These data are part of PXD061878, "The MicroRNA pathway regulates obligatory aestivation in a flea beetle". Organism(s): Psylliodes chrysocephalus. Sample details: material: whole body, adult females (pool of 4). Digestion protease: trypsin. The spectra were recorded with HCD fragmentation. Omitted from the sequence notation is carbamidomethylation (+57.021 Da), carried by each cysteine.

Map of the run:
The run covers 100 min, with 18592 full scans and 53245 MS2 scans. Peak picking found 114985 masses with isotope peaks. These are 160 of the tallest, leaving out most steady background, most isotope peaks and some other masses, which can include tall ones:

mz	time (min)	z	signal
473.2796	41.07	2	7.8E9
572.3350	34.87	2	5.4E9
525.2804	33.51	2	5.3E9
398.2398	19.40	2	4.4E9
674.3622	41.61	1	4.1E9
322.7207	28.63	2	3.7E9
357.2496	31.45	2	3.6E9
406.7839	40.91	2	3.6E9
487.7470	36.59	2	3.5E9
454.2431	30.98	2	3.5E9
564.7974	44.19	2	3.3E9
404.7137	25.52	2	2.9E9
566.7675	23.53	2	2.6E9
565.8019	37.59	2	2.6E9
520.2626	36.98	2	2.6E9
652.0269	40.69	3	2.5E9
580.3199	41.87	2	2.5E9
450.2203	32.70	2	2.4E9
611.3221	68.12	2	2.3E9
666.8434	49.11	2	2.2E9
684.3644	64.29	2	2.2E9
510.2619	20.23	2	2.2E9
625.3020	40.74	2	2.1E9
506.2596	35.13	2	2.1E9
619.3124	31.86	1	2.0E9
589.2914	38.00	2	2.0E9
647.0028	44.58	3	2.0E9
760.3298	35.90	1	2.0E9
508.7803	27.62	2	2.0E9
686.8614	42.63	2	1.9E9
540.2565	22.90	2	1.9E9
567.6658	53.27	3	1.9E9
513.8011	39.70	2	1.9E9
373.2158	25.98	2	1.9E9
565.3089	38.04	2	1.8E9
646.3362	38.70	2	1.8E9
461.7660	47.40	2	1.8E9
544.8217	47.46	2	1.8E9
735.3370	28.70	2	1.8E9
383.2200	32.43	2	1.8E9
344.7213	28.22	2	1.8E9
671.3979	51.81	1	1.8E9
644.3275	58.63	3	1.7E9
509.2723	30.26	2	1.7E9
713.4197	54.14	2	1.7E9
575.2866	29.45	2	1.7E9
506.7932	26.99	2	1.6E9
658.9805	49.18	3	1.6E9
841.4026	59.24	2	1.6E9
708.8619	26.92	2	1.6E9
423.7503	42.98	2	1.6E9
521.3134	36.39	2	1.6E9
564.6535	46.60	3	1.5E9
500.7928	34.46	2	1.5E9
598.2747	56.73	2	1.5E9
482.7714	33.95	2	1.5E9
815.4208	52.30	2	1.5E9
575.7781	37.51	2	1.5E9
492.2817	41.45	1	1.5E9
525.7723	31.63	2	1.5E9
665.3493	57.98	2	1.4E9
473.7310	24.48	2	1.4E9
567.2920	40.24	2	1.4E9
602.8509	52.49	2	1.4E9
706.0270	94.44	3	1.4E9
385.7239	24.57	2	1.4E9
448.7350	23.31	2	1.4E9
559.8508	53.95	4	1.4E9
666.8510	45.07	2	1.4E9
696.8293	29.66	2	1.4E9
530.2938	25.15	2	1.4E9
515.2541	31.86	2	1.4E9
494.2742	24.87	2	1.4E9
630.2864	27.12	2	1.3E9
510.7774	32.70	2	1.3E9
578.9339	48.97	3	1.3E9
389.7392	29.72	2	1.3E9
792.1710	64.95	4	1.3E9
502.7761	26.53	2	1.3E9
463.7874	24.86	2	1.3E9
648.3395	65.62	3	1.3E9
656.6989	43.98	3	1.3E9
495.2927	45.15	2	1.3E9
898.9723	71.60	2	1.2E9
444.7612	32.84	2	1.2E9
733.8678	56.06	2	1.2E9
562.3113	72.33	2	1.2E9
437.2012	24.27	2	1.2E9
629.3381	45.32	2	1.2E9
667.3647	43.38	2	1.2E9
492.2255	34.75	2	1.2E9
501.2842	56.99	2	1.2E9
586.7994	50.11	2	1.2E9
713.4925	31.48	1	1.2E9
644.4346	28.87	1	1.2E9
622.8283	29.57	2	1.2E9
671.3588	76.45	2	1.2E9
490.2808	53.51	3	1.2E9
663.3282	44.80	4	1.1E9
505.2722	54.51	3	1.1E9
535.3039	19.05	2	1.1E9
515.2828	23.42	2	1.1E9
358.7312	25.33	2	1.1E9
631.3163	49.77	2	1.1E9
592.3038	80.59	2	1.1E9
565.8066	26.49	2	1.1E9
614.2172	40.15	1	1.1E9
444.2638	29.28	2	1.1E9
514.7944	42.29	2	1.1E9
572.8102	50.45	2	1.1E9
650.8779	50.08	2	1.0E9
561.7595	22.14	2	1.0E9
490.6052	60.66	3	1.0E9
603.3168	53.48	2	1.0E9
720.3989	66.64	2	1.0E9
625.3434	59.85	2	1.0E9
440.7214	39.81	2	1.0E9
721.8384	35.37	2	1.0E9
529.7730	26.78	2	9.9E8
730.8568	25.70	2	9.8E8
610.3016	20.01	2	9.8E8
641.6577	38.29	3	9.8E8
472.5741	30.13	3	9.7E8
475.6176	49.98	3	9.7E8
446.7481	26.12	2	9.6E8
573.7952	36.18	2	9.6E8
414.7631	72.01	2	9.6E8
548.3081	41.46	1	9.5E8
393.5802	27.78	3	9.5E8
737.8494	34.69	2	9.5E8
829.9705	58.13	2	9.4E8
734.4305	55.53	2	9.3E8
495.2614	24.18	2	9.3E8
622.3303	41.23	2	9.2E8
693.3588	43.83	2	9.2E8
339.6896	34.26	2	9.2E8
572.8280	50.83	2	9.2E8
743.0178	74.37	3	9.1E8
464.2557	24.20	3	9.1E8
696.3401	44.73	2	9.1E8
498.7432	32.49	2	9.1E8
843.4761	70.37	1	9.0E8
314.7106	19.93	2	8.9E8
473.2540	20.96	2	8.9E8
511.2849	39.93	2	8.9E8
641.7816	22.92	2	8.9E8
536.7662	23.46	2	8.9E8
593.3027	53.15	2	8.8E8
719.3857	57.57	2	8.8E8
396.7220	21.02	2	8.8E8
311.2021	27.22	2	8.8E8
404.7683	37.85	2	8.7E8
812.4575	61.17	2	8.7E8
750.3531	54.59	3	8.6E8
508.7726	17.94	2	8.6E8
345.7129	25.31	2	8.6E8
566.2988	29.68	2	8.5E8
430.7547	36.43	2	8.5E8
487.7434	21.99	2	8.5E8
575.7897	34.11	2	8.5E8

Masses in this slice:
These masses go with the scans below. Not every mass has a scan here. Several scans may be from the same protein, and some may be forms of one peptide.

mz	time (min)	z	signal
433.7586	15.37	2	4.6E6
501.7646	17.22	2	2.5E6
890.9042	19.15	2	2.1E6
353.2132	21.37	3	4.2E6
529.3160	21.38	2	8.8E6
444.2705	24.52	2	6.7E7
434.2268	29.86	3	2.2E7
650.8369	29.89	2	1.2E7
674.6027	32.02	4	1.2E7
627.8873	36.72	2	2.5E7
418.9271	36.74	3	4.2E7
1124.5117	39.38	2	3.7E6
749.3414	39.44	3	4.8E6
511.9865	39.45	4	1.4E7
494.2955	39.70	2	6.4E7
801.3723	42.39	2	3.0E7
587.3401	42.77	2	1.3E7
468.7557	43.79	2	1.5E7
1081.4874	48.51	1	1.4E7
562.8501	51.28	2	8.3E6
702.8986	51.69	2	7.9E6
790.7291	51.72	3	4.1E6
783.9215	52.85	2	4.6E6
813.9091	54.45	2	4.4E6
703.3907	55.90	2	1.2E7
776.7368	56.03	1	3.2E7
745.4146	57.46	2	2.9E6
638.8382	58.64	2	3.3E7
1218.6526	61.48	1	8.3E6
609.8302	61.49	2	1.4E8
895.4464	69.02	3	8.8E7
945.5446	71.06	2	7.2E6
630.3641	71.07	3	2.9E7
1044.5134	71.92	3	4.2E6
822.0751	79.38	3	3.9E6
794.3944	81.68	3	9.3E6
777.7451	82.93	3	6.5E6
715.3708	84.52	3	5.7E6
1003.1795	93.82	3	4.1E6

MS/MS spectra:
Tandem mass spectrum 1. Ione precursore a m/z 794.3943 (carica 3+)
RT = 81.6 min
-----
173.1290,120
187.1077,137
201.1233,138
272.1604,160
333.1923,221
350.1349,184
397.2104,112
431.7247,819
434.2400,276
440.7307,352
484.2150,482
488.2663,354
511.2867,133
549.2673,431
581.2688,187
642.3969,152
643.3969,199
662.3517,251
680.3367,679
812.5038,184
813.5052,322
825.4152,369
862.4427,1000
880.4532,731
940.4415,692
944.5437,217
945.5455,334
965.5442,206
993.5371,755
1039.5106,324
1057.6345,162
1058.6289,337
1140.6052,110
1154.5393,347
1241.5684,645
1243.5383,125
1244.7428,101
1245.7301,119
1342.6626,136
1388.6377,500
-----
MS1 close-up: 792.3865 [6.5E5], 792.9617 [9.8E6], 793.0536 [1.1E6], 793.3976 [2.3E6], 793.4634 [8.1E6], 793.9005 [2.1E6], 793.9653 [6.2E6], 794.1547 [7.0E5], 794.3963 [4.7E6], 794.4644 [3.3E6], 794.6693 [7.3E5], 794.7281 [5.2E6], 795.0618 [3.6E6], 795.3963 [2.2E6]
Candidate: RPDDPVLSIFSN(deam)VDYIDTWK
Probability correct: 0.99
Also possible: none
Fragment ions: 862.4427 [b8-H2O], 431.7247 [b8-H2O^2+], 993.5371 [b9], 880.4532 [b8], 940.4415 [y7], 680.3367 [b6], 1241.5684 [y10], 1388.6377 [y11], 484.2150 [b4], 549.2673 [y4], 825.4152 [y6], 488.2663 [b9-H2O^2+], 440.7307 [b8^2+], 1154.5393 [y9], 1039.5106 [y8], 434.2400 [y3], 662.3517 [y5], 333.1923 [y2], 965.5442 [a9], 581.2688 [b5], 350.1349 [internal FSN(deam)], 201.1233 [internal LS], 1342.6626 [b12], 173.1290 [internal LS-CO], 397.2104 [b7^2+], 1140.6052 [b10]

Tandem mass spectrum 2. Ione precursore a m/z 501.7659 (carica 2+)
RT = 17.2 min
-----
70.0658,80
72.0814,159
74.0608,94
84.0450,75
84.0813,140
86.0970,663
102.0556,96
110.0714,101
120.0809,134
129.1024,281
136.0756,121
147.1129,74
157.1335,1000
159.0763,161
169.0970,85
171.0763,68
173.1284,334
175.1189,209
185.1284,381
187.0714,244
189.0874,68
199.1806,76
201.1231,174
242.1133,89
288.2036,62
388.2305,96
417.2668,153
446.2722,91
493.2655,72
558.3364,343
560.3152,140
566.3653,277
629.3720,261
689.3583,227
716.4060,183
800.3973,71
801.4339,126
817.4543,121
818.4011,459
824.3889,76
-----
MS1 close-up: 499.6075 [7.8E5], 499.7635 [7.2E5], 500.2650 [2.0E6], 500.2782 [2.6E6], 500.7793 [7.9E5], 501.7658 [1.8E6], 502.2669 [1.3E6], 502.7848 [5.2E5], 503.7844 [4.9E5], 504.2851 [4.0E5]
Candidate: AIEENGTLR
Probability correct: 0.99
Also possible: none
Fragment ions: 157.1335 [a2], 86.0970 [imm L/I], 818.4011 [y7], 185.1284 [b2], 689.3583 [y6], 175.1189 [y1], 159.0763 [internal GT], 560.3152 [y5], 102.0556 [imm E], 74.0608 [imm T], 446.2722 [y4], 84.0450 [imm E-H2O], 800.3973 [y7-H2O], 288.2036 [y2]

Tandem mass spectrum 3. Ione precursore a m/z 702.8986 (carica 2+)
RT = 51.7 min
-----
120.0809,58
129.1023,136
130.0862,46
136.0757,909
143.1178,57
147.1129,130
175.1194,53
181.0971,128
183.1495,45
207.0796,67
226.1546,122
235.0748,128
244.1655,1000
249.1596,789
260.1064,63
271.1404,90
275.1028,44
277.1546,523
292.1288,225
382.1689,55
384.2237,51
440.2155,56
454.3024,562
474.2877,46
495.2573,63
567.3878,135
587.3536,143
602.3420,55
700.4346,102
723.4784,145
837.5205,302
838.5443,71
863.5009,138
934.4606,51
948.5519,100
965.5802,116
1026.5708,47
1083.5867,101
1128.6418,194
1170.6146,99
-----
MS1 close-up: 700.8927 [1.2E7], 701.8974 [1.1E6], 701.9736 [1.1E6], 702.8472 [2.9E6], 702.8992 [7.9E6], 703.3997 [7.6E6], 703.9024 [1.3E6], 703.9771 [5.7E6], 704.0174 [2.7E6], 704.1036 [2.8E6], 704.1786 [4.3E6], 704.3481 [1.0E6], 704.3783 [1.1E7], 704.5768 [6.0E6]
Candidate: YLYQNGVIPIPK
Probability correct: 0.99
Also possible: none
Fragment ions: 244.1655 [y2], 136.0757 [imm Y], 249.1596 [a2], 454.3024 [y4], 277.1546 [b2], 837.5205 [y8], 292.1288 [internal YQ], 1128.6418 [y10], 723.4784 [y7], 129.1023 [y1-H2O], 567.3878 [y5], 147.1129 [y1], 226.1546 [y2-H2O], 965.5802 [y9], 948.5519 [y9-NH3], 271.1404 [internal NGV], 440.2155 [b3], 384.2237 [internal NGVI], 934.4606 [b8-NH3], 130.0862 [y1-NH3]

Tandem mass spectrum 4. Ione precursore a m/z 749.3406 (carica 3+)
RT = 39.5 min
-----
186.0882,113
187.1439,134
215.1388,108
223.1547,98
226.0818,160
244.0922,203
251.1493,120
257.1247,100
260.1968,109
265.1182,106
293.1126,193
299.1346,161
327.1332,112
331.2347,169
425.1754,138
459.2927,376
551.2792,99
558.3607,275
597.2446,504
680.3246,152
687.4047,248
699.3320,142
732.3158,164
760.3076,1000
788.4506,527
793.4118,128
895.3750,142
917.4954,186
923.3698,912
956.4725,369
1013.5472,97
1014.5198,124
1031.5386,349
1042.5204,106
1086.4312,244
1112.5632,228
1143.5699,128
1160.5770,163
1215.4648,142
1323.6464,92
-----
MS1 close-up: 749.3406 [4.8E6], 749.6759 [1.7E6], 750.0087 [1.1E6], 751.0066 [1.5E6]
Candidate: HIDCAYYYENETEVGAAIK
Probability correct: 0.99
Also possible: none
Fragment ions: 760.3076 [b6], 923.3698 [b7], 788.4506 [y8], 597.2446 [b5], 459.2927 [y5], 1031.5386 [y10], 558.3607 [y6], 687.4047 [y7], 1086.4312 [b8], 244.0922 [internal EN], 293.1126 [internal YE], 917.4954 [y9], 331.2347 [y3], 732.3158 [a6], 1160.5770 [y11], 226.0818 [internal EN-H2O], 1215.4648 [b9], 895.3750 [a7], 1014.5198 [y10-NH3], 251.1493 [b2], 327.1332 [internal YY], 260.1968 [y2], 265.1182 [internal YE-CO], 223.1547 [a2], 1323.6464 [y12]
Probable co-eluting peptide: EAGQGVYIEFEQK (2+), giving 551.2792 [y4], 680.3246 [y5], 793.4118 [y6], 956.4725 [y7], 1112.5632 [y9]

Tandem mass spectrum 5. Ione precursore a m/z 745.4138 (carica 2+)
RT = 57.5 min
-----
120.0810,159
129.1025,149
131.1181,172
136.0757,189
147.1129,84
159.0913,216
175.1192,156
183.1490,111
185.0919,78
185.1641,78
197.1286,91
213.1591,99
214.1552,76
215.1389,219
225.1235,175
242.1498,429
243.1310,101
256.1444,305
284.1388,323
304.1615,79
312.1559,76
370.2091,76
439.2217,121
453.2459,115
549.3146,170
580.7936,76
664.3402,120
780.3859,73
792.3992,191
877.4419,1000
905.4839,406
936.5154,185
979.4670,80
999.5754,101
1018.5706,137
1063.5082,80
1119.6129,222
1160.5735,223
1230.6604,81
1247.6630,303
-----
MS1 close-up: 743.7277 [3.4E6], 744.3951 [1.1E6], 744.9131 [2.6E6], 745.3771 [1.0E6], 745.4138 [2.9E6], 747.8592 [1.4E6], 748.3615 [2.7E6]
Candidate: IQQTILQDFNLR picked at isotope +1
Probability correct: 0.99
Also possible: none
Fragment ions: 242.1498 [b2], 905.4839 [y7], 1247.6630 [y10], 1119.6129 [y9], 792.3992 [y6], 225.1235 [b2-NH3], 549.3146 [y4], 120.0810 [imm F], 175.1192 [y1], 1018.5706 [y8], 664.3402 [y5], 453.2459 [y7^2+], 370.2091 [b3], 214.1552 [a2]

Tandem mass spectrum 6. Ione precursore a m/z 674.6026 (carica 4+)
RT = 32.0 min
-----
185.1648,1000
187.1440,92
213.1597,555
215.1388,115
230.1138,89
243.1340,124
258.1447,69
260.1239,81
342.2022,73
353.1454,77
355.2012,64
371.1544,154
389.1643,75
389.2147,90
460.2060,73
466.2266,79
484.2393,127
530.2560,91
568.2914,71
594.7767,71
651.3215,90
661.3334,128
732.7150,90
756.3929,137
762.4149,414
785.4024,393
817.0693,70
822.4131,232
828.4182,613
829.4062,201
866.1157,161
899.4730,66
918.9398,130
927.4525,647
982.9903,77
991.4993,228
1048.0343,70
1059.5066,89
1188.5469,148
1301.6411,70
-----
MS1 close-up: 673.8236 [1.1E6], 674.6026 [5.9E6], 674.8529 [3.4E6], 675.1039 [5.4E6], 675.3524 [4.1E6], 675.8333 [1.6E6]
Candidate: VLESATIKPVNNQIECHPYLNQK
Probability correct: 0.99
Also possible: none
Fragment ions: 185.1648 [a2], 927.4525 [y15^2+], 828.4182 [y21^3+], 213.1597 [b2], 762.4149 [y6], 785.4024 [y20^3+], 991.4993 [y16^2+], 866.1157 [y22^3+], 1188.5469 [y9], 756.3929 [y19^3+], 918.9398 [y15-NH3^2+], 661.3334 [y16^3+], 243.1340 [internal LE], 215.1388 [internal TI], 187.1440 [internal TI-CO], 530.2560 [y8^2+], 732.7150 [y18^3+], 389.2147 [y3], 651.3215 [y10^2+], 1059.5066 [y8], 260.1239 [internal SAT], 982.9903 [y16-NH3^2+], 389.1643 [internal ESAT], 342.2022 [b3], 594.7767 [y9^2+], 1301.6411 [y10], 1048.0343 [y17^2+], 258.1447 [y2-NH3], 899.4730 [y7]

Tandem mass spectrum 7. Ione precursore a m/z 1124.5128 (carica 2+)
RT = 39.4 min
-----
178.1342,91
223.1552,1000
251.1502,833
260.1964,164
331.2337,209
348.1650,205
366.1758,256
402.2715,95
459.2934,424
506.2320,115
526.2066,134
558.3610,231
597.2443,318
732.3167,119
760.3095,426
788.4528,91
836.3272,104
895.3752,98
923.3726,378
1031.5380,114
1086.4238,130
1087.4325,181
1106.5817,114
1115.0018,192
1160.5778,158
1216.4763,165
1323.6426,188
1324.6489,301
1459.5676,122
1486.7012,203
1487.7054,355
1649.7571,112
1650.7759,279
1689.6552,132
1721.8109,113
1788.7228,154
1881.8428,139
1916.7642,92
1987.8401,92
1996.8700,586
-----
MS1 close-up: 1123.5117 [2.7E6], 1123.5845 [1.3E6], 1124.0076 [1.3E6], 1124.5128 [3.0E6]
Candidate: HIDCAYYYENETEVGAAIK picked at isotope +2
Probability correct: 0.99
Also possible: none
Fragment ions: 223.1552 [a2], 251.1502 [b2], 760.3095 [b6], 459.2934 [y5], 923.3726 [b7], 1487.7054 [y13 13C], 597.2443 [b5], 1324.6489 [y12 13C], 366.1758 [b3], 558.3610 [y6], 331.2337 [y3], 348.1650 [b3-H2O], 1486.7012 [y13], 1115.0018 [precursor-NH3^2+], 1323.6426 [y12], 1087.4325 [b8 13C], 260.1964 [y2], 1160.5778 [y11], 526.2066 [b4], 1086.4238 [b8], 732.3167 [a6], 1031.5380 [y10], 1649.7571 [y14], 895.3752 [a7], 402.2715 [y4], 788.4528 [y8]

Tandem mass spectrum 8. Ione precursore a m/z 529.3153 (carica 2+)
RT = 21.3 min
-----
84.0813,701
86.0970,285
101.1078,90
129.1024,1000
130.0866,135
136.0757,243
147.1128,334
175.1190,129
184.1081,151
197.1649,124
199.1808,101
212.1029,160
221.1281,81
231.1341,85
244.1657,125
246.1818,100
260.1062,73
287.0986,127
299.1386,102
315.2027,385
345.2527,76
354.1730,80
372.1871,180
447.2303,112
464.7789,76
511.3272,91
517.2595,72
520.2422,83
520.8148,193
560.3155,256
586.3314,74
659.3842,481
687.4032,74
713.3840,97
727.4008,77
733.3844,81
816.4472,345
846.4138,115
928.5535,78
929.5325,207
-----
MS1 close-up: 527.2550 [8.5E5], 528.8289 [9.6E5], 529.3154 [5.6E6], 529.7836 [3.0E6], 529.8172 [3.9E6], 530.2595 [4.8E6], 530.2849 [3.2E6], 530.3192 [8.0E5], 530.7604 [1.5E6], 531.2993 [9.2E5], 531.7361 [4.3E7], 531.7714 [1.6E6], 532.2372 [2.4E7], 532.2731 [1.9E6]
Candidate: KIEVQDVVK
Probability correct: 0.99
Also possible: none
Fragment ions: 129.1024 [y1-H2O], 84.0813 [imm K-NH3], 816.4472 [y7], 147.1128 [y1], 86.0970 [imm L/I], 929.5325 [y8], 130.0866 [y1-NH3], 246.1818 [y2], 713.3840 [b6], 101.1078 [a1], 345.2527 [y3], 687.4032 [y6]

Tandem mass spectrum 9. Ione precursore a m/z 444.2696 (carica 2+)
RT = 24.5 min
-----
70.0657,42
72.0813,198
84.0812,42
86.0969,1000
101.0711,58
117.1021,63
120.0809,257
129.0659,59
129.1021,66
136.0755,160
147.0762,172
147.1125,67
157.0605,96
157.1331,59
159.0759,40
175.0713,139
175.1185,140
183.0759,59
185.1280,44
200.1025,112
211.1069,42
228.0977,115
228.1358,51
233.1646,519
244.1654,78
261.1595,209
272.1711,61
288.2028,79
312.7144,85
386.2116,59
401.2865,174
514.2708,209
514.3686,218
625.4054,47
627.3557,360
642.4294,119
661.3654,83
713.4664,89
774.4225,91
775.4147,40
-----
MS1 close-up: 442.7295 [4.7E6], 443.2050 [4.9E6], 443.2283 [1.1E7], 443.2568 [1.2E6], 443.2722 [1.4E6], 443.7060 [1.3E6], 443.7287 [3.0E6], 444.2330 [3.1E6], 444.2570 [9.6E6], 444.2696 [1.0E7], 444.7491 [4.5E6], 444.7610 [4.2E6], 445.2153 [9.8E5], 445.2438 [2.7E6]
Candidate: SSAQIILR
Probability correct: 0.99
Also possible: none
Fragment ions: 86.0969 [imm L/I], 514.3686 [y4], 401.2865 [y3], 147.0762 [a2], 175.1185 [y1], 175.0713 [b2], 642.4294 [y5], 228.0977 [b3-H2O], 200.1025 [internal AQ], 157.0605 [b2-H2O], 713.4664 [y6], 288.2028 [y2], 101.0711 [imm Q], 625.4054 [y5-NH3], 159.0759 [internal SA]

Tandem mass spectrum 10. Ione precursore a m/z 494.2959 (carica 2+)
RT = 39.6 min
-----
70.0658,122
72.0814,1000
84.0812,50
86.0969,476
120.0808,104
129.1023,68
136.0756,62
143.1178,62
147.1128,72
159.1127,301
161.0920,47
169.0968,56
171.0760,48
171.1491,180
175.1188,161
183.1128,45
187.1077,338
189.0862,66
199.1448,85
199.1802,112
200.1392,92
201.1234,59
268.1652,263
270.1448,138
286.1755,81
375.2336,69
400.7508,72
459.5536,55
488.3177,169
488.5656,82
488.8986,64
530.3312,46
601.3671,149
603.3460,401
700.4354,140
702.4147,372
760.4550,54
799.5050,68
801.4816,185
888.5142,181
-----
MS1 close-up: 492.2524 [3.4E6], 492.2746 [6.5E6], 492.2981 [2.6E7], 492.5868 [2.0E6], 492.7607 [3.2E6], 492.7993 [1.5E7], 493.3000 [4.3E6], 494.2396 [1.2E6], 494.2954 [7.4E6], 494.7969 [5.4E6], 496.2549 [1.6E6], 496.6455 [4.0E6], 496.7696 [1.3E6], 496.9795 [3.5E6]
Candidate: STVVALLER
Probability correct: 0.99
Also possible: none
Fragment ions: 72.0814 [imm V], 86.0969 [imm L/I], 175.1188 [y1], 601.3671 [y5], 700.4354 [y6], 270.1448 [b3-H2O], 799.5050 [y7], 189.0862 [b2], 171.0760 [b2-H2O], 161.0920 [a2], 530.3312 [y4]

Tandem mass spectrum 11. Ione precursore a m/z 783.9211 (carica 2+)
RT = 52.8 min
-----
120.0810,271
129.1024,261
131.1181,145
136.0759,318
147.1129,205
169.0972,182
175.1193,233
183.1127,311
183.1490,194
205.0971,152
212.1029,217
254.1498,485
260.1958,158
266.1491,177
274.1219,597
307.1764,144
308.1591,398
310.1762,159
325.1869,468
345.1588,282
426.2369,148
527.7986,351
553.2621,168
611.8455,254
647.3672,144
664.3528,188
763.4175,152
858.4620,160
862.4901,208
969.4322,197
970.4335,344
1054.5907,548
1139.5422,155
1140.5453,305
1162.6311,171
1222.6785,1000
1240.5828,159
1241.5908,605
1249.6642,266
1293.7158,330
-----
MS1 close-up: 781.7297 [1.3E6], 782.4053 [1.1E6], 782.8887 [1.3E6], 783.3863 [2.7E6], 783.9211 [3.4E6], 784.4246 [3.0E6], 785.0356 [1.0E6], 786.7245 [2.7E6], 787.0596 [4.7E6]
Candidate: ICAPAPVNVLVEER
Probability correct: 0.75
Also possible: none
Fragment ions: 1222.6785 [y11], 274.1219 [b2], 1054.5907 [y9], 527.7986 [y9^2+], 1293.7158 [y12], 345.1588 [b3], 611.8455 [y11^2+], 175.1193 [y1], 266.1491 [internal PAP], 858.4620 [y7], 647.3672 [y12^2+]

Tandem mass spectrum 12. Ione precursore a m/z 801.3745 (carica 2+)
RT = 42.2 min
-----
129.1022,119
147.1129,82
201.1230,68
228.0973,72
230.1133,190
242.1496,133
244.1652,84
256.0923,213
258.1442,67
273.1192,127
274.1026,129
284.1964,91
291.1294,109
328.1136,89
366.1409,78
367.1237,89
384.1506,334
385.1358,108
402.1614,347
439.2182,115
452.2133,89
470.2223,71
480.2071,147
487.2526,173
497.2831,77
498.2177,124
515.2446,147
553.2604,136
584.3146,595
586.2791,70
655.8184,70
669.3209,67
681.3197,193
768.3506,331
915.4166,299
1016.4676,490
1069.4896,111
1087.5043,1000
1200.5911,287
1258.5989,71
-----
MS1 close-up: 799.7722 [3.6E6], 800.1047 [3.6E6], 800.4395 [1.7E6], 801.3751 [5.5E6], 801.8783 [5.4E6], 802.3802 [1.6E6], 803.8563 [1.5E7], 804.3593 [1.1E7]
Candidate: EVDPDDSFLPPSQR
Probability correct: 0.60
Also possible: SGEGAAKIDEDHSGTK 0.10
Fragment ions (first sequence): 584.3146 [y5], 487.2526 [y4], 515.2446 [y9-NH3^2+], 1258.5989 [y11], 201.1230 [a2]

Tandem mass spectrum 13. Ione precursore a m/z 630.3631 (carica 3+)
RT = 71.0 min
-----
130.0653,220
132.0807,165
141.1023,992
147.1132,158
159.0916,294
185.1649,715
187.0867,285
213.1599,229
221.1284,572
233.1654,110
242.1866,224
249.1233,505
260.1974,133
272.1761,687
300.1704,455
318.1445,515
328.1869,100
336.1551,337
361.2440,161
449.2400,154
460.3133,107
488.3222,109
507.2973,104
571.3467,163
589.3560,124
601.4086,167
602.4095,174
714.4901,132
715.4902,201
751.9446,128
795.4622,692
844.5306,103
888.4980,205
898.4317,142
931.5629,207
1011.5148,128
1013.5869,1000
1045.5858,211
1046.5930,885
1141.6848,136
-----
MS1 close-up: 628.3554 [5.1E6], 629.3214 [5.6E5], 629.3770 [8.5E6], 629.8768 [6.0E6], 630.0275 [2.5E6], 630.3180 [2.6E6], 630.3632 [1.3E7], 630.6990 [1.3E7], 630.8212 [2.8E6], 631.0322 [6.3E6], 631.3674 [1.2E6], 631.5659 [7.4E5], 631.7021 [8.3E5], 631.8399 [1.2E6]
Candidate: LWSTFLKPDLVEVTLK
Probability correct: 0.99
Also possible: none
Fragment ions: 1013.5869 [y9], 795.4622 [y14^2+], 272.1761 [a2], 318.1445 [internal STF-H2O], 300.1704 [b2], 336.1551 [internal STF], 159.0916 [imm W], 242.1866 [y2-H2O], 888.4980 [y15^2+], 571.3467 [y10^2+], 361.2440 [y3], 147.1132 [y1], 449.2400 [internal STFL], 1141.6848 [y10], 260.1974 [y2], 751.9446 [y13^2+], 589.3560 [y5], 460.3133 [y4], 507.2973 [y9^2+], 328.1869 [internal DLV]

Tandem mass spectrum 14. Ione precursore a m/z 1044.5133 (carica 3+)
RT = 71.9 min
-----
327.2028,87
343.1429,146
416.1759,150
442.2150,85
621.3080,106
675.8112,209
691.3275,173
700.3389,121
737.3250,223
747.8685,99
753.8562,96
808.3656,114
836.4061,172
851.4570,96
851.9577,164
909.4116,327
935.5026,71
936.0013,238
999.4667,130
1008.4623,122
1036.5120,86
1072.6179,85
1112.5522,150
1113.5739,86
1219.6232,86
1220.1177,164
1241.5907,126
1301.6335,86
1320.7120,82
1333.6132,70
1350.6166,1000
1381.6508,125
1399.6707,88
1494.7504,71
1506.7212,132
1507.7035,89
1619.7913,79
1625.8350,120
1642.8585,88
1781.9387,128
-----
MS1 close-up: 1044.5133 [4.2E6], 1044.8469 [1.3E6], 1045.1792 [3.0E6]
Candidate: no confident match

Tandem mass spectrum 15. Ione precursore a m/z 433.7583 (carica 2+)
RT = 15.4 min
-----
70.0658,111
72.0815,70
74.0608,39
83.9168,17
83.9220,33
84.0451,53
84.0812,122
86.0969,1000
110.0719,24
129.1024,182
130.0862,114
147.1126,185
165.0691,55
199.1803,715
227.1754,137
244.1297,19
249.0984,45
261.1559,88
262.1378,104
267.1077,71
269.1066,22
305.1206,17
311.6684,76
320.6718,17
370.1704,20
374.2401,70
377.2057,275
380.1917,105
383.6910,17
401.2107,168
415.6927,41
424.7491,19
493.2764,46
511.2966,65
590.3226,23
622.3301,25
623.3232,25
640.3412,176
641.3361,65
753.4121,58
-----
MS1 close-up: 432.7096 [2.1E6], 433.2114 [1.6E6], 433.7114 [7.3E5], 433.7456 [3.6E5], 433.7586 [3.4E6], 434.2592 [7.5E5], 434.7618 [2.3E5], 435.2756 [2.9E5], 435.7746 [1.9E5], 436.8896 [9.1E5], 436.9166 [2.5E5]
Candidate: LIEHINK
Probability correct: 0.85
Also possible: LIEHLNK 0.10
Fragment ions (first sequence): 86.0969 [imm L/I], 199.1803 [a2], 147.1126 [y1], 129.1024 [y1-H2O], 640.3412 [y5], 227.1754 [b2], 84.0812 [imm K-NH3], 130.0862 [y1-NH3], 380.1917 [internal IEH], 261.1559 [y2], 311.6684 [y5-H2O^2+], 267.1077 [internal EH], 374.2401 [y3], 511.2966 [y4], 84.0451 [imm E-H2O], 493.2764 [b4], 249.0984 [internal EH-H2O], 622.3301 [y5-H2O], 110.0719 [imm H], 244.1297 [y2-NH3], 424.7491 [precursor-H2O^2+], 320.6718 [y5^2+]

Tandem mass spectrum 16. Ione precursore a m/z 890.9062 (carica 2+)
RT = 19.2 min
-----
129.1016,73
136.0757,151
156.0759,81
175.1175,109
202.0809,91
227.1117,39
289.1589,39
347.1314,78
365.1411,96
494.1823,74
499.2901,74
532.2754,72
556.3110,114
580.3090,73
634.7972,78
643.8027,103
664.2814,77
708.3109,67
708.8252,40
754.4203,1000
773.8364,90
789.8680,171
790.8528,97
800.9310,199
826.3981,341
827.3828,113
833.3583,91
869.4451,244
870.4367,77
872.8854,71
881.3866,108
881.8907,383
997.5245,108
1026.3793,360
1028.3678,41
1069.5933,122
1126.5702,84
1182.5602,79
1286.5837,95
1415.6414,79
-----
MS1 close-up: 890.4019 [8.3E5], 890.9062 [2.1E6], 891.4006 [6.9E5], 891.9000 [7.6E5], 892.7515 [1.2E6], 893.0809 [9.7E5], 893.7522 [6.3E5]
Candidate: NSYECEKDPTGPLNR picked at isotope +1
Probability correct: 0.99
Also possible: none
Fragment ions: 754.4203 [y7], 881.8907 [precursor-NH3^2+], 1026.3793 [b8], 869.4451 [y8], 789.8680 [y13^2+], 136.0757 [imm Y], 556.3110 [y5], 175.1175 [y1], 881.3866 [precursor-H2O^2+], 997.5245 [y9], 643.8027 [y11^2+], 365.1411 [b3], 1286.5837 [y11], 833.3583 [y14^2+], 202.0809 [b2], 1126.5702 [y10], 1415.6414 [y12], 634.7972 [y11-H2O^2+], 347.1314 [b3-H2O], 499.2901 [y4], 494.1823 [b4], 708.3109 [y12^2+], 289.1589 [y2]

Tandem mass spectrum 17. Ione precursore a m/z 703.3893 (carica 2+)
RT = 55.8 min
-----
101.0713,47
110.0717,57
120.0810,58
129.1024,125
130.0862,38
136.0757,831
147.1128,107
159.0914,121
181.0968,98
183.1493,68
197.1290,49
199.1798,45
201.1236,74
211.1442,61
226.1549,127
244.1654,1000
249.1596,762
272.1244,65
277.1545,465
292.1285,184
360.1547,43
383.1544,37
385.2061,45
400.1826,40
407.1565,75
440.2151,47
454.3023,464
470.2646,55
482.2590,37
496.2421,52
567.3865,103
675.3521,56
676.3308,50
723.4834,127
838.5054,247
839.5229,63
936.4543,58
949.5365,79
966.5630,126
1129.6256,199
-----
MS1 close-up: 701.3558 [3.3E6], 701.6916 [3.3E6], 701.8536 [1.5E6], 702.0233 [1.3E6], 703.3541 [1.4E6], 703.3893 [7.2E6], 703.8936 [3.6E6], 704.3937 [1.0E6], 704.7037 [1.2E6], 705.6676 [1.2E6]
Compared with scan 3, the neutral mass is about 0.98 Da heavier. Recurring here: scan 3's b2, b3, y1, y2, y4, y5 and y7. Shifted by that mass: that scan's y8 to 838.5054, y9 to 966.5630, y10 to 1129.6256.
Candidate: YLYQN(deam)GVIPIPK
Probability correct: 0.99
Also possible: none
Fragment ions: 244.1654 [y2], 136.0757 [imm Y], 249.1596 [a2], 277.1545 [b2], 454.3023 [y4], 838.5054 [y8], 1129.6256 [y10], 292.1285 [internal YQ], 226.1549 [y2-H2O], 723.4834 [y7], 966.5630 [y9], 129.1024 [y1-H2O], 147.1128 [y1], 567.3865 [y5], 949.5365 [y9-NH3], 407.1565 [internal YQN(deam)], 183.1493 [internal IP-CO], 272.1244 [internal N(deam)GV], 211.1442 [internal IP], 101.0713 [imm Q], 440.2151 [b3], 385.2061 [internal N(deam)GVI], 400.1826 [internal QN(deam)GV], 130.0862 [y1-NH3]

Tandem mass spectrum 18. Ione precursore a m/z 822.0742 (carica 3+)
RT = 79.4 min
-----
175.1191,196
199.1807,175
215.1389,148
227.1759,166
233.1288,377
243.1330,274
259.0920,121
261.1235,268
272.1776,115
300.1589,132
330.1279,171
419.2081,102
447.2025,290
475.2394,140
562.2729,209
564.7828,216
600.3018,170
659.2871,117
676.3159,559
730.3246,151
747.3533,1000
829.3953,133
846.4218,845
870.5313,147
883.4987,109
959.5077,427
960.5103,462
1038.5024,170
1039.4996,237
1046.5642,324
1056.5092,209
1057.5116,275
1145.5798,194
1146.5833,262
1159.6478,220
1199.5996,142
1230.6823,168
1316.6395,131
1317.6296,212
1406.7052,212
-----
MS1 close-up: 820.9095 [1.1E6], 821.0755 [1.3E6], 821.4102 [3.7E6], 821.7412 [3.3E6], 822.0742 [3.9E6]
Candidate: no peptide assigned
A peptide near this m/z would explain some peaks: ILGWGEQNGTPYWLVANSWNR (3+), giving 175.1191 [y1], 227.1759 [b2], 475.2394 [y3], 562.2729 [y4], 676.3159 [y5], 747.3533 [y6], 846.4218 [y7], 959.5077 [y8], 1056.5092 [b10], 1145.5798 [y9]

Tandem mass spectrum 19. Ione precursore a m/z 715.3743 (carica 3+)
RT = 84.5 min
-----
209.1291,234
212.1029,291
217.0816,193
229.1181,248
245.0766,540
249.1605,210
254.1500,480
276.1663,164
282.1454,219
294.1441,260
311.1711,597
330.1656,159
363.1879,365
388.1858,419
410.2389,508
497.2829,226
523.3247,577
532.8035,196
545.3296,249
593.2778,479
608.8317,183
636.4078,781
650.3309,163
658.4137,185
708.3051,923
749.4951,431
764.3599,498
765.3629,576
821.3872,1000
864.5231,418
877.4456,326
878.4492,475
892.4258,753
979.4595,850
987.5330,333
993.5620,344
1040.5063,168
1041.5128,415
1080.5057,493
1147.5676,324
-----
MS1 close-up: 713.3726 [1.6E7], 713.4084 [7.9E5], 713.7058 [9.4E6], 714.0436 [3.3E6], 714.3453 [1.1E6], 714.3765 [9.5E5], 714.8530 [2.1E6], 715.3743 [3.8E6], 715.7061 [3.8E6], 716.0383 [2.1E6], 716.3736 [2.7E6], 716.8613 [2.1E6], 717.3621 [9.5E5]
Candidate: NPVVLLLDEATSALDTESEK
Probability correct: 0.99
Also possible: none
Fragment ions: 821.3872 [y7], 708.3051 [y6], 979.4595 [y9], 636.4078 [b6], 892.4258 [y8], 311.1711 [b3], 523.3247 [b5], 245.0766 [internal DE], 410.2389 [b4], 1080.5057 [y10], 593.2778 [y5], 749.4951 [b7], 864.5231 [b8], 363.1879 [y3], 993.5620 [b9], 212.1029 [b2], 294.1441 [b3-NH3], 229.1181 [internal LD], 217.0816 [internal DT], 330.1656 [internal LDT]

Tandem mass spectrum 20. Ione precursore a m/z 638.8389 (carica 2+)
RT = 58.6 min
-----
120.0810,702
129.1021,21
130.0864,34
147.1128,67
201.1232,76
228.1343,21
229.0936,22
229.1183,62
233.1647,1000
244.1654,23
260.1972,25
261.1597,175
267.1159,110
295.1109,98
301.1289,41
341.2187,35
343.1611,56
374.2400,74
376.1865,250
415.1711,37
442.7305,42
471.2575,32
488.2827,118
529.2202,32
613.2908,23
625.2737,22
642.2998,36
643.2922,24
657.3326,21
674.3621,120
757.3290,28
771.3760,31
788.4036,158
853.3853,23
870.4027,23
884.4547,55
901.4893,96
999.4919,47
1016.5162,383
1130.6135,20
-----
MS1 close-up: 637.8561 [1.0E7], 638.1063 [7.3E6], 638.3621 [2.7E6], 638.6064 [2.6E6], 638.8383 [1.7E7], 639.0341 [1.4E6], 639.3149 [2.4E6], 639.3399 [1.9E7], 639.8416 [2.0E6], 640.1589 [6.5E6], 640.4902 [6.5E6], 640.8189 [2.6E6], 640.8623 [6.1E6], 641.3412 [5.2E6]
Candidate: FIDLNWNNIK
Probability correct: 0.99
Also possible: none
Fragment ions: 233.1647 [a2], 120.0810 [imm F], 1016.5162 [y8], 376.1865 [b3], 261.1597 [b2], 788.4036 [y6], 674.3621 [y5], 488.2827 [y4], 901.4893 [y7], 201.1232 [internal ID-CO], 374.2400 [y3], 147.1128 [y1], 229.1183 [internal ID], 343.1611 [internal DLN], 884.4547 [y7-NH3], 999.4919 [y8-NH3], 442.7305 [y7-NH3^2+], 301.1289 [internal NW], 415.1711 [internal NWN], 130.0864 [y1-NH3], 471.2575 [b4-H2O], 771.3760 [b6-H2O], 260.1972 [y2], 229.0936 [internal NN], 129.1021 [y1-H2O], 228.1343 [internal LN], 657.3326 [y5-NH3]

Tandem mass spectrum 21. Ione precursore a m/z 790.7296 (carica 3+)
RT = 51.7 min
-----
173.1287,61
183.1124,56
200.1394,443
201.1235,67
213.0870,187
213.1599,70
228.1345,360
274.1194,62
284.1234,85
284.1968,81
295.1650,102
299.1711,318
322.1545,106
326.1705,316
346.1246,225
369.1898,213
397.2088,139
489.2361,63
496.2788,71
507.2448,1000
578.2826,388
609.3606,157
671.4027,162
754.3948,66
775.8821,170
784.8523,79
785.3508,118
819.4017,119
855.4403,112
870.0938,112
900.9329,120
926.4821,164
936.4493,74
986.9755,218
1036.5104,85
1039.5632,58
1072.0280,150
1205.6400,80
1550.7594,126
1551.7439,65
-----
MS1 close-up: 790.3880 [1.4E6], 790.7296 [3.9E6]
Candidate: NIAVTAYSPLGSPDRPWAKPDD
Probability correct: 0.90
Also possible: none
Fragment ions: 200.1394 [a2], 228.1345 [b2], 299.1711 [b3], 346.1246 [y3], 986.9755 [y18^2+], 369.1898 [internal PDR], 775.8821 [y14^2+], 1072.0280 [y20^2+], 1550.7594 [y14], 900.9329 [y16^2+], 819.4017 [y15^2+], 1036.5104 [y19^2+], 284.1968 [internal IAV], 936.4493 [y17^2+]

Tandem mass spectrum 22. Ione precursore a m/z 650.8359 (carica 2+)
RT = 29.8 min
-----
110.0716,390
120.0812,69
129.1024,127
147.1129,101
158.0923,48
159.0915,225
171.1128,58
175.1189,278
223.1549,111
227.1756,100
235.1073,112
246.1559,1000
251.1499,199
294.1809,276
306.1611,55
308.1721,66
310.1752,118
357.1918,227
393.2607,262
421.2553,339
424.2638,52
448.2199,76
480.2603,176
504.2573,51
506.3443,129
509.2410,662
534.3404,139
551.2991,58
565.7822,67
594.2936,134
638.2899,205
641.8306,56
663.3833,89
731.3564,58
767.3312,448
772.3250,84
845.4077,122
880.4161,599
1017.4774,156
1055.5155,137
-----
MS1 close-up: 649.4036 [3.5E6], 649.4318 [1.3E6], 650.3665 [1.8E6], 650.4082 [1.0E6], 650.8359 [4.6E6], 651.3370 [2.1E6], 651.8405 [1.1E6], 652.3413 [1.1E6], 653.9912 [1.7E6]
Candidate: LGLHLEYNDAR
Probability correct: 0.99
Also possible: none
Fragment ions: 246.1559 [y2], 509.2410 [y8^2+], 880.4161 [y7], 767.3312 [y6], 110.0716 [imm H], 421.2553 [b4], 175.1189 [y1], 393.2607 [a4], 638.2899 [y5], 251.1499 [internal LH], 1017.4774 [y8], 534.3404 [b5], 1055.5155 [b9], 594.2936 [y10^2+], 506.3443 [a5], 223.1549 [internal LH-CO], 663.3833 [b6], 565.7822 [y9^2+], 308.1721 [internal GLH], 171.1128 [b2], 641.8306 [precursor-H2O^2+], 158.0923 [y1-NH3]

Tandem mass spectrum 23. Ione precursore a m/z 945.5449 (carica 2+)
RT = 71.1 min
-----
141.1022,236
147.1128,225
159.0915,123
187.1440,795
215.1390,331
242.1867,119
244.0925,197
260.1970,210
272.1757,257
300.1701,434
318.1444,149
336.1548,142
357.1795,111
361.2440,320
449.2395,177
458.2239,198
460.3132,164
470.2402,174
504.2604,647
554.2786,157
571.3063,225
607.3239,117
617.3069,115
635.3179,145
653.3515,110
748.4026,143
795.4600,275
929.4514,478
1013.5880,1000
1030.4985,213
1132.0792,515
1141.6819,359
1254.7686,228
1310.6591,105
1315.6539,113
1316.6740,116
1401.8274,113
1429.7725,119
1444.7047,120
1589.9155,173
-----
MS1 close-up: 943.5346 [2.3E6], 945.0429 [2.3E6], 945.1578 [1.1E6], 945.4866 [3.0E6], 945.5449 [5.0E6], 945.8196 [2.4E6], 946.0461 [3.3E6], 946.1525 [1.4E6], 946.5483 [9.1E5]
Candidate: LWSTFLKPDLVEVTLK picked at isotope +1
Probability correct: 0.99
Also possible: none
Fragment ions: 1013.5880 [y9], 187.1440 [internal TL-CO], 300.1701 [b2], 1141.6819 [y10], 215.1390 [internal TL], 361.2440 [y3], 795.4600 [y14^2+], 272.1757 [a2], 1254.7686 [y11], 147.1128 [y1], 260.1970 [y2], 449.2395 [internal STFL], 470.2402 [b4-H2O], 1589.9155 [y14], 460.3132 [y4], 554.2786 [internal PDLVE], 318.1444 [internal STF-H2O], 635.3179 [b5], 748.4026 [b6], 336.1548 [internal STF], 159.0915 [imm W], 242.1867 [y2-H2O], 1429.7725 [b12], 607.3239 [a5], 617.3069 [b5-H2O], 1401.8274 [y12], 653.3515 [internal PDLVEV]

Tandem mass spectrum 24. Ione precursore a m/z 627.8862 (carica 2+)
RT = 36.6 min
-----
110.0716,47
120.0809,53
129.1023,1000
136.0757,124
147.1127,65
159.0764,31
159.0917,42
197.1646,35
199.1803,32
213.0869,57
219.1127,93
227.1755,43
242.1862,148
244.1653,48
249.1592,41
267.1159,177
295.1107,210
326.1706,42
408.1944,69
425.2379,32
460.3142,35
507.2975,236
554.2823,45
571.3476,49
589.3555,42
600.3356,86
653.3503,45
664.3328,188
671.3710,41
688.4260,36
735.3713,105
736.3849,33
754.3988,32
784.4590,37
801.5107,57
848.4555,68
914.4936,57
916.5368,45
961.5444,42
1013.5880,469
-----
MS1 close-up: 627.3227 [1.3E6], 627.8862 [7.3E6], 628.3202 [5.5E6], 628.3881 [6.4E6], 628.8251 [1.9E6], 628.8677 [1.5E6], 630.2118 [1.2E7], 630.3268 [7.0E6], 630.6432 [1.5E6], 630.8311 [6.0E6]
Compared with scan 13, the neutral mass is about 634.31 Da lighter. Recurring here: scan 13's y1, y4, y5, y9, y9^2+ and y10^2+.
Candidate: LKPDLVEVTLK
Probability correct: 0.99
Also possible: none
Fragment ions: 129.1023 [y1-H2O], 1013.5880 [y9], 507.2975 [y9^2+], 242.1862 [b2], 147.1127 [y1], 801.5107 [y7], 571.3476 [y10^2+], 653.3503 [internal PDLVEV], 554.2823 [internal PDLVE], 916.5368 [y8], 589.3555 [y5], 326.1706 [internal PDL], 688.4260 [y6], 460.3142 [y4], 425.2379 [internal PDLV]

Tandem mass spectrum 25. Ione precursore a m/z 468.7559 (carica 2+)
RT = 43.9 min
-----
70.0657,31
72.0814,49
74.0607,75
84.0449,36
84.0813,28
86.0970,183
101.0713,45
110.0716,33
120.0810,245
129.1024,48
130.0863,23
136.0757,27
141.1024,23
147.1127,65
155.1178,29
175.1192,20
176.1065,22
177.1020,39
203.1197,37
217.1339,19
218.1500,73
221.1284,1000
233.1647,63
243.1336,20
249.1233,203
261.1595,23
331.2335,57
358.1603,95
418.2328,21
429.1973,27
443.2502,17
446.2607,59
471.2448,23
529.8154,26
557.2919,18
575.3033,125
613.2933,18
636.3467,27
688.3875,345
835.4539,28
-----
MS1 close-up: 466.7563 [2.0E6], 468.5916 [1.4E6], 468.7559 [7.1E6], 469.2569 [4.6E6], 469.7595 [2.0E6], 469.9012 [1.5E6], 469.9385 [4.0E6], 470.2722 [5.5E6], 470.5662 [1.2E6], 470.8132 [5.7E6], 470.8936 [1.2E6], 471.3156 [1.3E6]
Candidate: TFLEDLAK
Probability correct: 0.99
Also possible: none
Fragment ions: 221.1284 [a2], 688.3875 [y6], 120.0810 [imm F], 249.1233 [b2], 86.0970 [imm L/I], 575.3033 [y5], 358.1603 [internal LED], 74.0607 [a1], 218.1500 [y2], 147.1127 [y1], 233.1647 [internal FL-CO], 446.2607 [y4], 331.2335 [y3], 129.1024 [y1-H2O], 84.0449 [imm E-H2O], 835.4539 [y7], 84.0813 [imm K-NH3], 429.1973 [internal EDLA], 471.2448 [internal LEDL], 261.1595 [internal FL], 130.0863 [y1-NH3], 418.2328 [y7^2+], 243.1336 [internal LE], 557.2919 [y5-H2O]

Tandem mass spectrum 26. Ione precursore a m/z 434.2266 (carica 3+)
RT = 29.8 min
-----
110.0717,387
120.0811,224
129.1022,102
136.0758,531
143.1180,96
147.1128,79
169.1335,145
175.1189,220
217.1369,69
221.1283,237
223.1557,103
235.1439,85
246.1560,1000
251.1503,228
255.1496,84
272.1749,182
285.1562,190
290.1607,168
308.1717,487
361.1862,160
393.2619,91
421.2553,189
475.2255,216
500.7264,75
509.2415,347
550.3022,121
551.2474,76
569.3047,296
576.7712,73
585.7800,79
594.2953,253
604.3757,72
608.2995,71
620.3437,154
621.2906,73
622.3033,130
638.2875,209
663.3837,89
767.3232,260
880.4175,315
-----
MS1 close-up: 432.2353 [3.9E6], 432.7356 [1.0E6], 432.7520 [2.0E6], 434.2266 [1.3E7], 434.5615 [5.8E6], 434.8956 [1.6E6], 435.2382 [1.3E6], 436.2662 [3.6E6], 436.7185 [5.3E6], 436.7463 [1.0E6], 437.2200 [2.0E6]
The same neutral mass as scan 22, in a different charge state and at about the same time. Recurring here: scan 22's b6, y1, y2, y5, y6, y7, y8^2+ and y10^2+.
Candidate: LGLHLEYNDAR
Probability correct: 0.99
Also possible: none
Fragment ions: 246.1560 [y2], 136.0758 [imm Y], 308.1717 [internal GLH], 110.0717 [imm H], 509.2415 [y8^2+], 880.4175 [y7], 767.3232 [y6], 594.2953 [y10^2+], 251.1503 [internal LH], 175.1189 [y1], 475.2255 [y4], 638.2875 [y5], 421.2553 [b4], 361.1862 [y3], 223.1557 [internal LH-CO], 143.1180 [a2], 393.2619 [a4], 663.3837 [b6], 585.7800 [y10-NH3^2+], 500.7264 [y8-NH3^2+]

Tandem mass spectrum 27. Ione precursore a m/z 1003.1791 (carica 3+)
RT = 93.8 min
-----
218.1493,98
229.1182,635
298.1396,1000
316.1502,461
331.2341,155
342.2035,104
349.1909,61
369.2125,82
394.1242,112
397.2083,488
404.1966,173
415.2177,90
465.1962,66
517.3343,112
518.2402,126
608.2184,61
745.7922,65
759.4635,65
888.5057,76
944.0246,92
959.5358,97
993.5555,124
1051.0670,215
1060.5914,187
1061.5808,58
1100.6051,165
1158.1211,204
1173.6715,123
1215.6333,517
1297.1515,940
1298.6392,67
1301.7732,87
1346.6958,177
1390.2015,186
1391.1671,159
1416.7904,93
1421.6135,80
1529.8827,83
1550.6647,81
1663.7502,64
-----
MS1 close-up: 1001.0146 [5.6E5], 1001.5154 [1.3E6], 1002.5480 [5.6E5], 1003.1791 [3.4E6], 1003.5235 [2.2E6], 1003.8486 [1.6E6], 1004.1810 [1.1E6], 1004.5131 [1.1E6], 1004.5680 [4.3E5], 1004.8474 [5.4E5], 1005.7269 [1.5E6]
Candidate: DLSVYDDVDVDELLDKLTAEEISVLAK
Probability correct: 0.99
Also possible: none
Fragment ions: 298.1396 [b3-H2O], 1297.1515 [y23^2+], 229.1182 [b2], 1215.6333 [y22^2+], 397.2083 [b4-H2O], 316.1502 [b3], 1051.0670 [y19^2+], 1158.1211 [y21^2+], 1060.5914 [y10], 1390.2015 [y25^2+], 1346.6958 [y24^2+], 1100.6051 [y20^2+], 331.2341 [y3], 993.5555 [y18^2+], 1173.6715 [y11], 517.3343 [y5], 394.1242 [internal YDD], 342.2035 [internal LLD], 218.1493 [y2], 959.5358 [y9], 1416.7904 [y13], 944.0246 [y17^2+], 415.2177 [b4], 1301.7732 [y12], 1529.8827 [y14], 888.5057 [y8], 465.1962 [internal SVYD], 759.4635 [y7]

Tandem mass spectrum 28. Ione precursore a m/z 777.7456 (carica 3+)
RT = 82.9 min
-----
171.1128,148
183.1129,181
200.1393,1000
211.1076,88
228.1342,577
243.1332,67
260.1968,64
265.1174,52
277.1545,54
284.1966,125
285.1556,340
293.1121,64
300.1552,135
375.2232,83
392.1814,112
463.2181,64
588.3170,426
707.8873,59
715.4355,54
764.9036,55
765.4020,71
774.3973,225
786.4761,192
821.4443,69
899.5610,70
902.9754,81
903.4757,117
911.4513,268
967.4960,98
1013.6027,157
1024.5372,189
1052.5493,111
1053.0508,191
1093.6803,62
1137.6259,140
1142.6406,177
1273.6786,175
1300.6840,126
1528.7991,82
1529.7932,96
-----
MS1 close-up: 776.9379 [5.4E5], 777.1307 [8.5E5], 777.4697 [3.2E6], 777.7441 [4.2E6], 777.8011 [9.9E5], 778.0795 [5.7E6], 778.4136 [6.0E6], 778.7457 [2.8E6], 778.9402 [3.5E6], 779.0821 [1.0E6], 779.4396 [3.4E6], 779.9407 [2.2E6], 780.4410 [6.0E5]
Candidate: NLGLEYLDLYLIHWPCALK
Probability correct: 0.99
Also possible: none
Fragment ions: 200.1393 [a2], 228.1342 [b2], 588.3170 [y5], 285.1556 [b3], 911.4513 [y7], 774.3973 [y6], 1053.0508 [y17^2+ 13C], 1024.5372 [y8], 171.1128 [internal LG], 1137.6259 [y9], 300.1552 [internal GLE], 1300.6840 [y10], 284.1966 [internal LGL], 903.4757 [y14^2+ 13C], 392.1814 [internal YLD], 1052.5493 [y17^2+], 967.4960 [y15^2+], 1529.7932 [y12 13C], 211.1076 [b2-NH3], 1528.7991 [y12], 902.9754 [y14^2+], 765.4020 [y12^2+ 13C], 821.4443 [y13^2+], 243.1332 [internal LE], 260.1968 [y2], 463.2181 [internal GLEY], 293.1121 [internal EY], 764.9036 [y12^2+], 277.1545 [internal YL], 265.1174 [internal EY-CO]

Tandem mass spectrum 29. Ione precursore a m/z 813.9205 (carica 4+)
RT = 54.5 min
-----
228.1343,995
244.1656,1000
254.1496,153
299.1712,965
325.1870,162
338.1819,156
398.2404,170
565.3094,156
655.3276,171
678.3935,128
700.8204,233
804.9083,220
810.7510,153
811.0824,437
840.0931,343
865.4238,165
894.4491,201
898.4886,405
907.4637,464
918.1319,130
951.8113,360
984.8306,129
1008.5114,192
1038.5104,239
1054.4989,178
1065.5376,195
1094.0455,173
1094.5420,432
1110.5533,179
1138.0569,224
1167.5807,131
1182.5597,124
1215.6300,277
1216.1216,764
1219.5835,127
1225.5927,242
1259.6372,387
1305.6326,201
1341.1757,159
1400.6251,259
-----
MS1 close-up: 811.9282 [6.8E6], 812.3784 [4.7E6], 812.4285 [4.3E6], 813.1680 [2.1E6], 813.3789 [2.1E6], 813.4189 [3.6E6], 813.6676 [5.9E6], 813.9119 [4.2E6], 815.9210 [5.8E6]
Candidate: NIAVTAYSPLGSPDRPWAKPDDPVLTEDPK picked at isotope +3
Probability correct: 0.90
Also possible: none
Fragment ions: 244.1656 [y2], 228.1343 [b2], 299.1712 [b3], 1216.1216 [y22^2+ 13C], 811.0824 [y22^3+ 13C], 898.4886 [y8], 1215.6300 [y22^2+], 1225.5927 [y11], 1110.5533 [y20^2+], 655.3276 [internal PVLTED], 398.2404 [b4], 810.7510 [y22^3+], 1167.5807 [b22-H2O^2+]

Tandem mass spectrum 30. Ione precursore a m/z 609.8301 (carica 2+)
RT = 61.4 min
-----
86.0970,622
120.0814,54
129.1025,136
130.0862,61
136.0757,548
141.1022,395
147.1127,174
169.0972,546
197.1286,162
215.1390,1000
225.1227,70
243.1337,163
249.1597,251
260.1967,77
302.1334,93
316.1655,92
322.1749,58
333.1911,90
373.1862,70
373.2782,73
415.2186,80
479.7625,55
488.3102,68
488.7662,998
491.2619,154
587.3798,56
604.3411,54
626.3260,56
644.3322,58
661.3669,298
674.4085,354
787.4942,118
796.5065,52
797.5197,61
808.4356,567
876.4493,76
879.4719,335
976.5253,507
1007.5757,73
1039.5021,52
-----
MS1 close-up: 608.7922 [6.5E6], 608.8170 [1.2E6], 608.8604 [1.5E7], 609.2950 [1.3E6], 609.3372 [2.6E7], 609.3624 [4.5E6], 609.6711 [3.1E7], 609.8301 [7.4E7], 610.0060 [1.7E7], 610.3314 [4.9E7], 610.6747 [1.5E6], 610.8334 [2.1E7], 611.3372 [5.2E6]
Candidate: EIPAFGLGTWK
Probability correct: 0.99
Also possible: none
Fragment ions: 215.1390 [a2], 488.7662 [y9^2+], 86.0970 [imm L/I], 808.4356 [y7], 169.0972 [internal PA], 976.5253 [y9], 141.1022 [internal PA-CO], 879.4719 [y8], 661.3669 [y6], 147.1127 [y1], 243.1337 [b2], 491.2619 [y4], 129.1025 [y1-H2O], 316.1655 [y2-NH3], 333.1911 [y2], 373.1862 [internal PAFG], 225.1227 [b2-H2O], 130.0862 [y1-NH3], 322.1749 [b3-H2O], 479.7625 [y9-H2O^2+], 120.0814 [imm F], 604.3411 [y5]
Probable co-eluting peptide: LYDKEGLGYISVDLLK (3+), giving 260.1967 [y2], 373.2782 [y3], 488.3102 [y4], 587.3798 [y5], 674.4085 [y6], 787.4942 [y7], 876.4493 [b8], 1007.5757 [y9], 1039.5021 [b9]

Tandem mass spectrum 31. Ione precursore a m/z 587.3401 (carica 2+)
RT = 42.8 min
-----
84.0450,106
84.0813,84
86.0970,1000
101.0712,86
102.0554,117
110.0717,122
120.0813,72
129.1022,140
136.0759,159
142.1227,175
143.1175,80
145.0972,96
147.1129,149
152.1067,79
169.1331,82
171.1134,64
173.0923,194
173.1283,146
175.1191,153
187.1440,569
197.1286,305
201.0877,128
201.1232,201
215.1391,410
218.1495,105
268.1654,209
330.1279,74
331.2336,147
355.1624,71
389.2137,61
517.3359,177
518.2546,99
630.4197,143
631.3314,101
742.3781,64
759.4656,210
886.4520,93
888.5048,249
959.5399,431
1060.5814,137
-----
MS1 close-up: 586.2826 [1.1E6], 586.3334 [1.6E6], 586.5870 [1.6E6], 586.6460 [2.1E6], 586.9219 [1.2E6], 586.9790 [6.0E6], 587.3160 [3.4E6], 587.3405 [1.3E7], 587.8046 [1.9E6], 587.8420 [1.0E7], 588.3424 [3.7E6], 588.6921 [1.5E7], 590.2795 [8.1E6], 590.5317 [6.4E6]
Against scan 27, the neutral mass is about 1833.85 Da lighter. Shared peaks include scan 27's y2, y3, y5, y7, y8, y9 and y10.
Candidate: LTAEEISVLAK
Probability correct: 0.99
Also possible: none
Fragment ions: 86.0970 [imm L/I], 187.1440 [a2], 959.5399 [y9], 215.1391 [b2], 197.1286 [b2-H2O], 888.5048 [y8], 759.4656 [y7], 268.1654 [b3-H2O], 201.1232 [y2-NH3], 173.0923 [internal TA], 517.3359 [y5], 147.1129 [y1], 331.2336 [y3], 630.4197 [y6], 129.1022 [y1-H2O], 1060.5814 [y10], 201.0877 [internal AE], 102.0554 [imm E], 84.0450 [imm E-H2O], 218.1495 [y2], 145.0972 [internal TA-CO], 84.0813 [imm K-NH3], 330.1279 [internal AEE]

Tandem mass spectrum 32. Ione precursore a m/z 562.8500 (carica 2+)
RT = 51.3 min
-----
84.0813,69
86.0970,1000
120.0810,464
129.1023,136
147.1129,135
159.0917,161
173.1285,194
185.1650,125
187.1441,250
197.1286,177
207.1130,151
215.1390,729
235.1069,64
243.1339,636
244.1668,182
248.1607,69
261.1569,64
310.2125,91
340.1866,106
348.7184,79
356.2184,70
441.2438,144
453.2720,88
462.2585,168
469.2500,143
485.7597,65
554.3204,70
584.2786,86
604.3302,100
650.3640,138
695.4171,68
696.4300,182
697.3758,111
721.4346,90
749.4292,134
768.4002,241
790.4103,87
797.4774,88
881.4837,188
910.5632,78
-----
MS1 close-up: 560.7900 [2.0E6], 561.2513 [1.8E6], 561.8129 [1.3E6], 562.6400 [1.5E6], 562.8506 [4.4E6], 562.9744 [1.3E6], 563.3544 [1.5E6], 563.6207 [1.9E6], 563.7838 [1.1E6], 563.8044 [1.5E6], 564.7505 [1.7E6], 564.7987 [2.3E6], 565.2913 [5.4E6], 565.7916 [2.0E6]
Candidate: LTLTPEIIPK
Probability correct: 0.99
Also possible: none
Fragment ions: 86.0970 [imm L/I], 215.1390 [b2], 243.1339 [internal EI], 187.1441 [a2], 244.1668 [y2], 696.4300 [y6], 197.1286 [b2-H2O], 129.1023 [y1-H2O], 147.1129 [y1], 340.1866 [internal PEI], 310.2125 [b3-H2O], 453.2720 [internal PEII], 797.4774 [y7], 348.7184 [y6^2+], 910.5632 [y8], 356.2184 [internal EII], 84.0813 [imm K-NH3]

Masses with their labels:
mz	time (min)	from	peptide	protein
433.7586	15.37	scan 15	LIEHINK	Tropomodulin (A0A9P0GF19)
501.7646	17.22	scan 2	AIEENGTLR	Tropomodulin (A0A9P0GF19)
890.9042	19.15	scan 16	NSYECEKDPTGPLNR picked at isotope +1	Tropomodulin (A0A9P0GF19)
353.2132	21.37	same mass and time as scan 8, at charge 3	KIEVQDVVK	Tubulin polymerization-promoting protein homolog (A0A9P0D5M3)
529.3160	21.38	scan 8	KIEVQDVVK	Tubulin polymerization-promoting protein homolog (A0A9P0D5M3)
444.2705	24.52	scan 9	SSAQIILR	NADP-dependent oxidoreductase domain-containing protein (A0A9P0CCY1)
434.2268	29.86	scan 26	LGLHLEYNDAR	Tropomodulin (A0A9P0GF19)
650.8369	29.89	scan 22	LGLHLEYNDAR	Tropomodulin (A0A9P0GF19)
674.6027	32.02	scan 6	VLESATIKPVNNQIECHPYLNQK	NADP-dependent oxidoreductase domain-containing protein (A0A9P0CCY1)
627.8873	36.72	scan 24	LKPDLVEVTLK	NADP-dependent oxidoreductase domain-containing protein (A0A9P0CCY1)
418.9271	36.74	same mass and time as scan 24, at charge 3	LKPDLVEVTLK	NADP-dependent oxidoreductase domain-containing protein (A0A9P0CCY1)
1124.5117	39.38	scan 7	HIDCAYYYENETEVGAAIK picked at isotope +2	NADP-dependent oxidoreductase domain-containing protein (A0A9P0CCY1)
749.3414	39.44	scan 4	HIDCAYYYENETEVGAAIK	NADP-dependent oxidoreductase domain-containing protein (A0A9P0CCY1)
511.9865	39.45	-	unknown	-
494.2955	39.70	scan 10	STVVALLER	Mitochondrial potassium channel ATP-binding subunit (A0A9P0GAV1)
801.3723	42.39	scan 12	EVDPDDSFLPPSQR (uncertain)	Tropomodulin (A0A9P0GF19), if the peptide is right
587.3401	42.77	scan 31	LTAEEISVLAK	Tropomodulin (A0A9P0GF19)
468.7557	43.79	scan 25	TFLEDLAK	Tubulin polymerization-promoting protein homolog (A0A9P0D5M3)
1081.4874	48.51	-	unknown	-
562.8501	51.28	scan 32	LTLTPEIIPK	Tubulin polymerization-promoting protein homolog (A0A9P0D5M3)
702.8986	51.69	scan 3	YLYQNGVIPIPK	NADP-dependent oxidoreductase domain-containing protein (A0A9P0CCY1)
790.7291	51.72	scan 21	NIAVTAYSPLGSPDRPWAKPDD	NADP-dependent oxidoreductase domain-containing protein (A0A9P0CCY1)
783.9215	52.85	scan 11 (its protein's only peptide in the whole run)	ICAPAPVNVLVEER (uncertain)	CLIP domain-containing serine protease (A0A9P0D596), if the peptide is right (rests on one peptide)
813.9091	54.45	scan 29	NIAVTAYSPLGSPDRPWAKPDDPVLTEDPK picked at isotope +3	NADP-dependent oxidoreductase domain-containing protein (A0A9P0CCY1)
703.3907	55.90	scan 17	YLYQN(deam)GVIPIPK	NADP-dependent oxidoreductase domain-containing protein (A0A9P0CCY1)
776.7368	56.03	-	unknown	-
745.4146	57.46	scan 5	IQQTILQDFNLR picked at isotope +1	Mitochondrial potassium channel ATP-binding subunit (A0A9P0GAV1)
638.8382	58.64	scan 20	FIDLNWNNIK	Tropomodulin (A0A9P0GF19)
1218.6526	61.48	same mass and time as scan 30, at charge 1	EIPAFGLGTWK	NADP-dependent oxidoreductase domain-containing protein (A0A9P0CCY1)
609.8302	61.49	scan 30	EIPAFGLGTWK	NADP-dependent oxidoreductase domain-containing protein (A0A9P0CCY1)
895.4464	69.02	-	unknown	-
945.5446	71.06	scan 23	LWSTFLKPDLVEVTLK picked at isotope +1	NADP-dependent oxidoreductase domain-containing protein (A0A9P0CCY1)
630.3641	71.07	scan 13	LWSTFLKPDLVEVTLK	NADP-dependent oxidoreductase domain-containing protein (A0A9P0CCY1)
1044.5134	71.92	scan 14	unknown	-
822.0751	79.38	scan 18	unknown	-
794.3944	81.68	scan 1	RPDDPVLSIFSN(deam)VDYIDTWK	NADP-dependent oxidoreductase domain-containing protein (A0A9P0CCY1)
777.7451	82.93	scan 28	NLGLEYLDLYLIHWPCALK	NADP-dependent oxidoreductase domain-containing protein (A0A9P0CCY1)
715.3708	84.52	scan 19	NPVVLLLDEATSALDTESEK	Mitochondrial potassium channel ATP-binding subunit (A0A9P0GAV1)
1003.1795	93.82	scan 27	DLSVYDDVDVDELLDKLTAEEISVLAK	Tropomodulin (A0A9P0GF19)

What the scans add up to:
- Scans 1, 3, 4, 6, 7, 9, 13, 17, 21, 23, 24, 28, 29 and 30: 11 peptides of NADP-dependent oxidoreductase domain-containing protein (PSYICH_LOCUS1266, A0A9P0CCY1). These scans cover residues 13-23, 43-61, 80-95, 100-118, 127-146, 173-195, 205-234 and 245-264 of its 317 residues.
- Scans 2, 15, 16, 20, 22, 26, 27 and 31: 7 peptides of Tropomodulin (PSYICH_LOCUS10988, A0A9P0GF19). These scans cover residues 49-75, 90-104, 107-113, 242-251, 292-300 and 361-371 of its 407 residues. Scan 12 may belong here too.
- Scans 5, 10 and 19: 3 peptides of Mitochondrial potassium channel ATP-binding subunit (PSYICH_LOCUS4098, A0A9P0GAV1). These scans cover residues 448-459, 477-485 and 592-611 of its 700 residues.
- Scans 8, 25 and 32: 3 peptides of Tubulin polymerization-promoting protein homolog (PSYICH_LOCUS12262, A0A9P0D5M3). These scans cover residues 49-58, 400-407 and 410-418 of its 494 residues.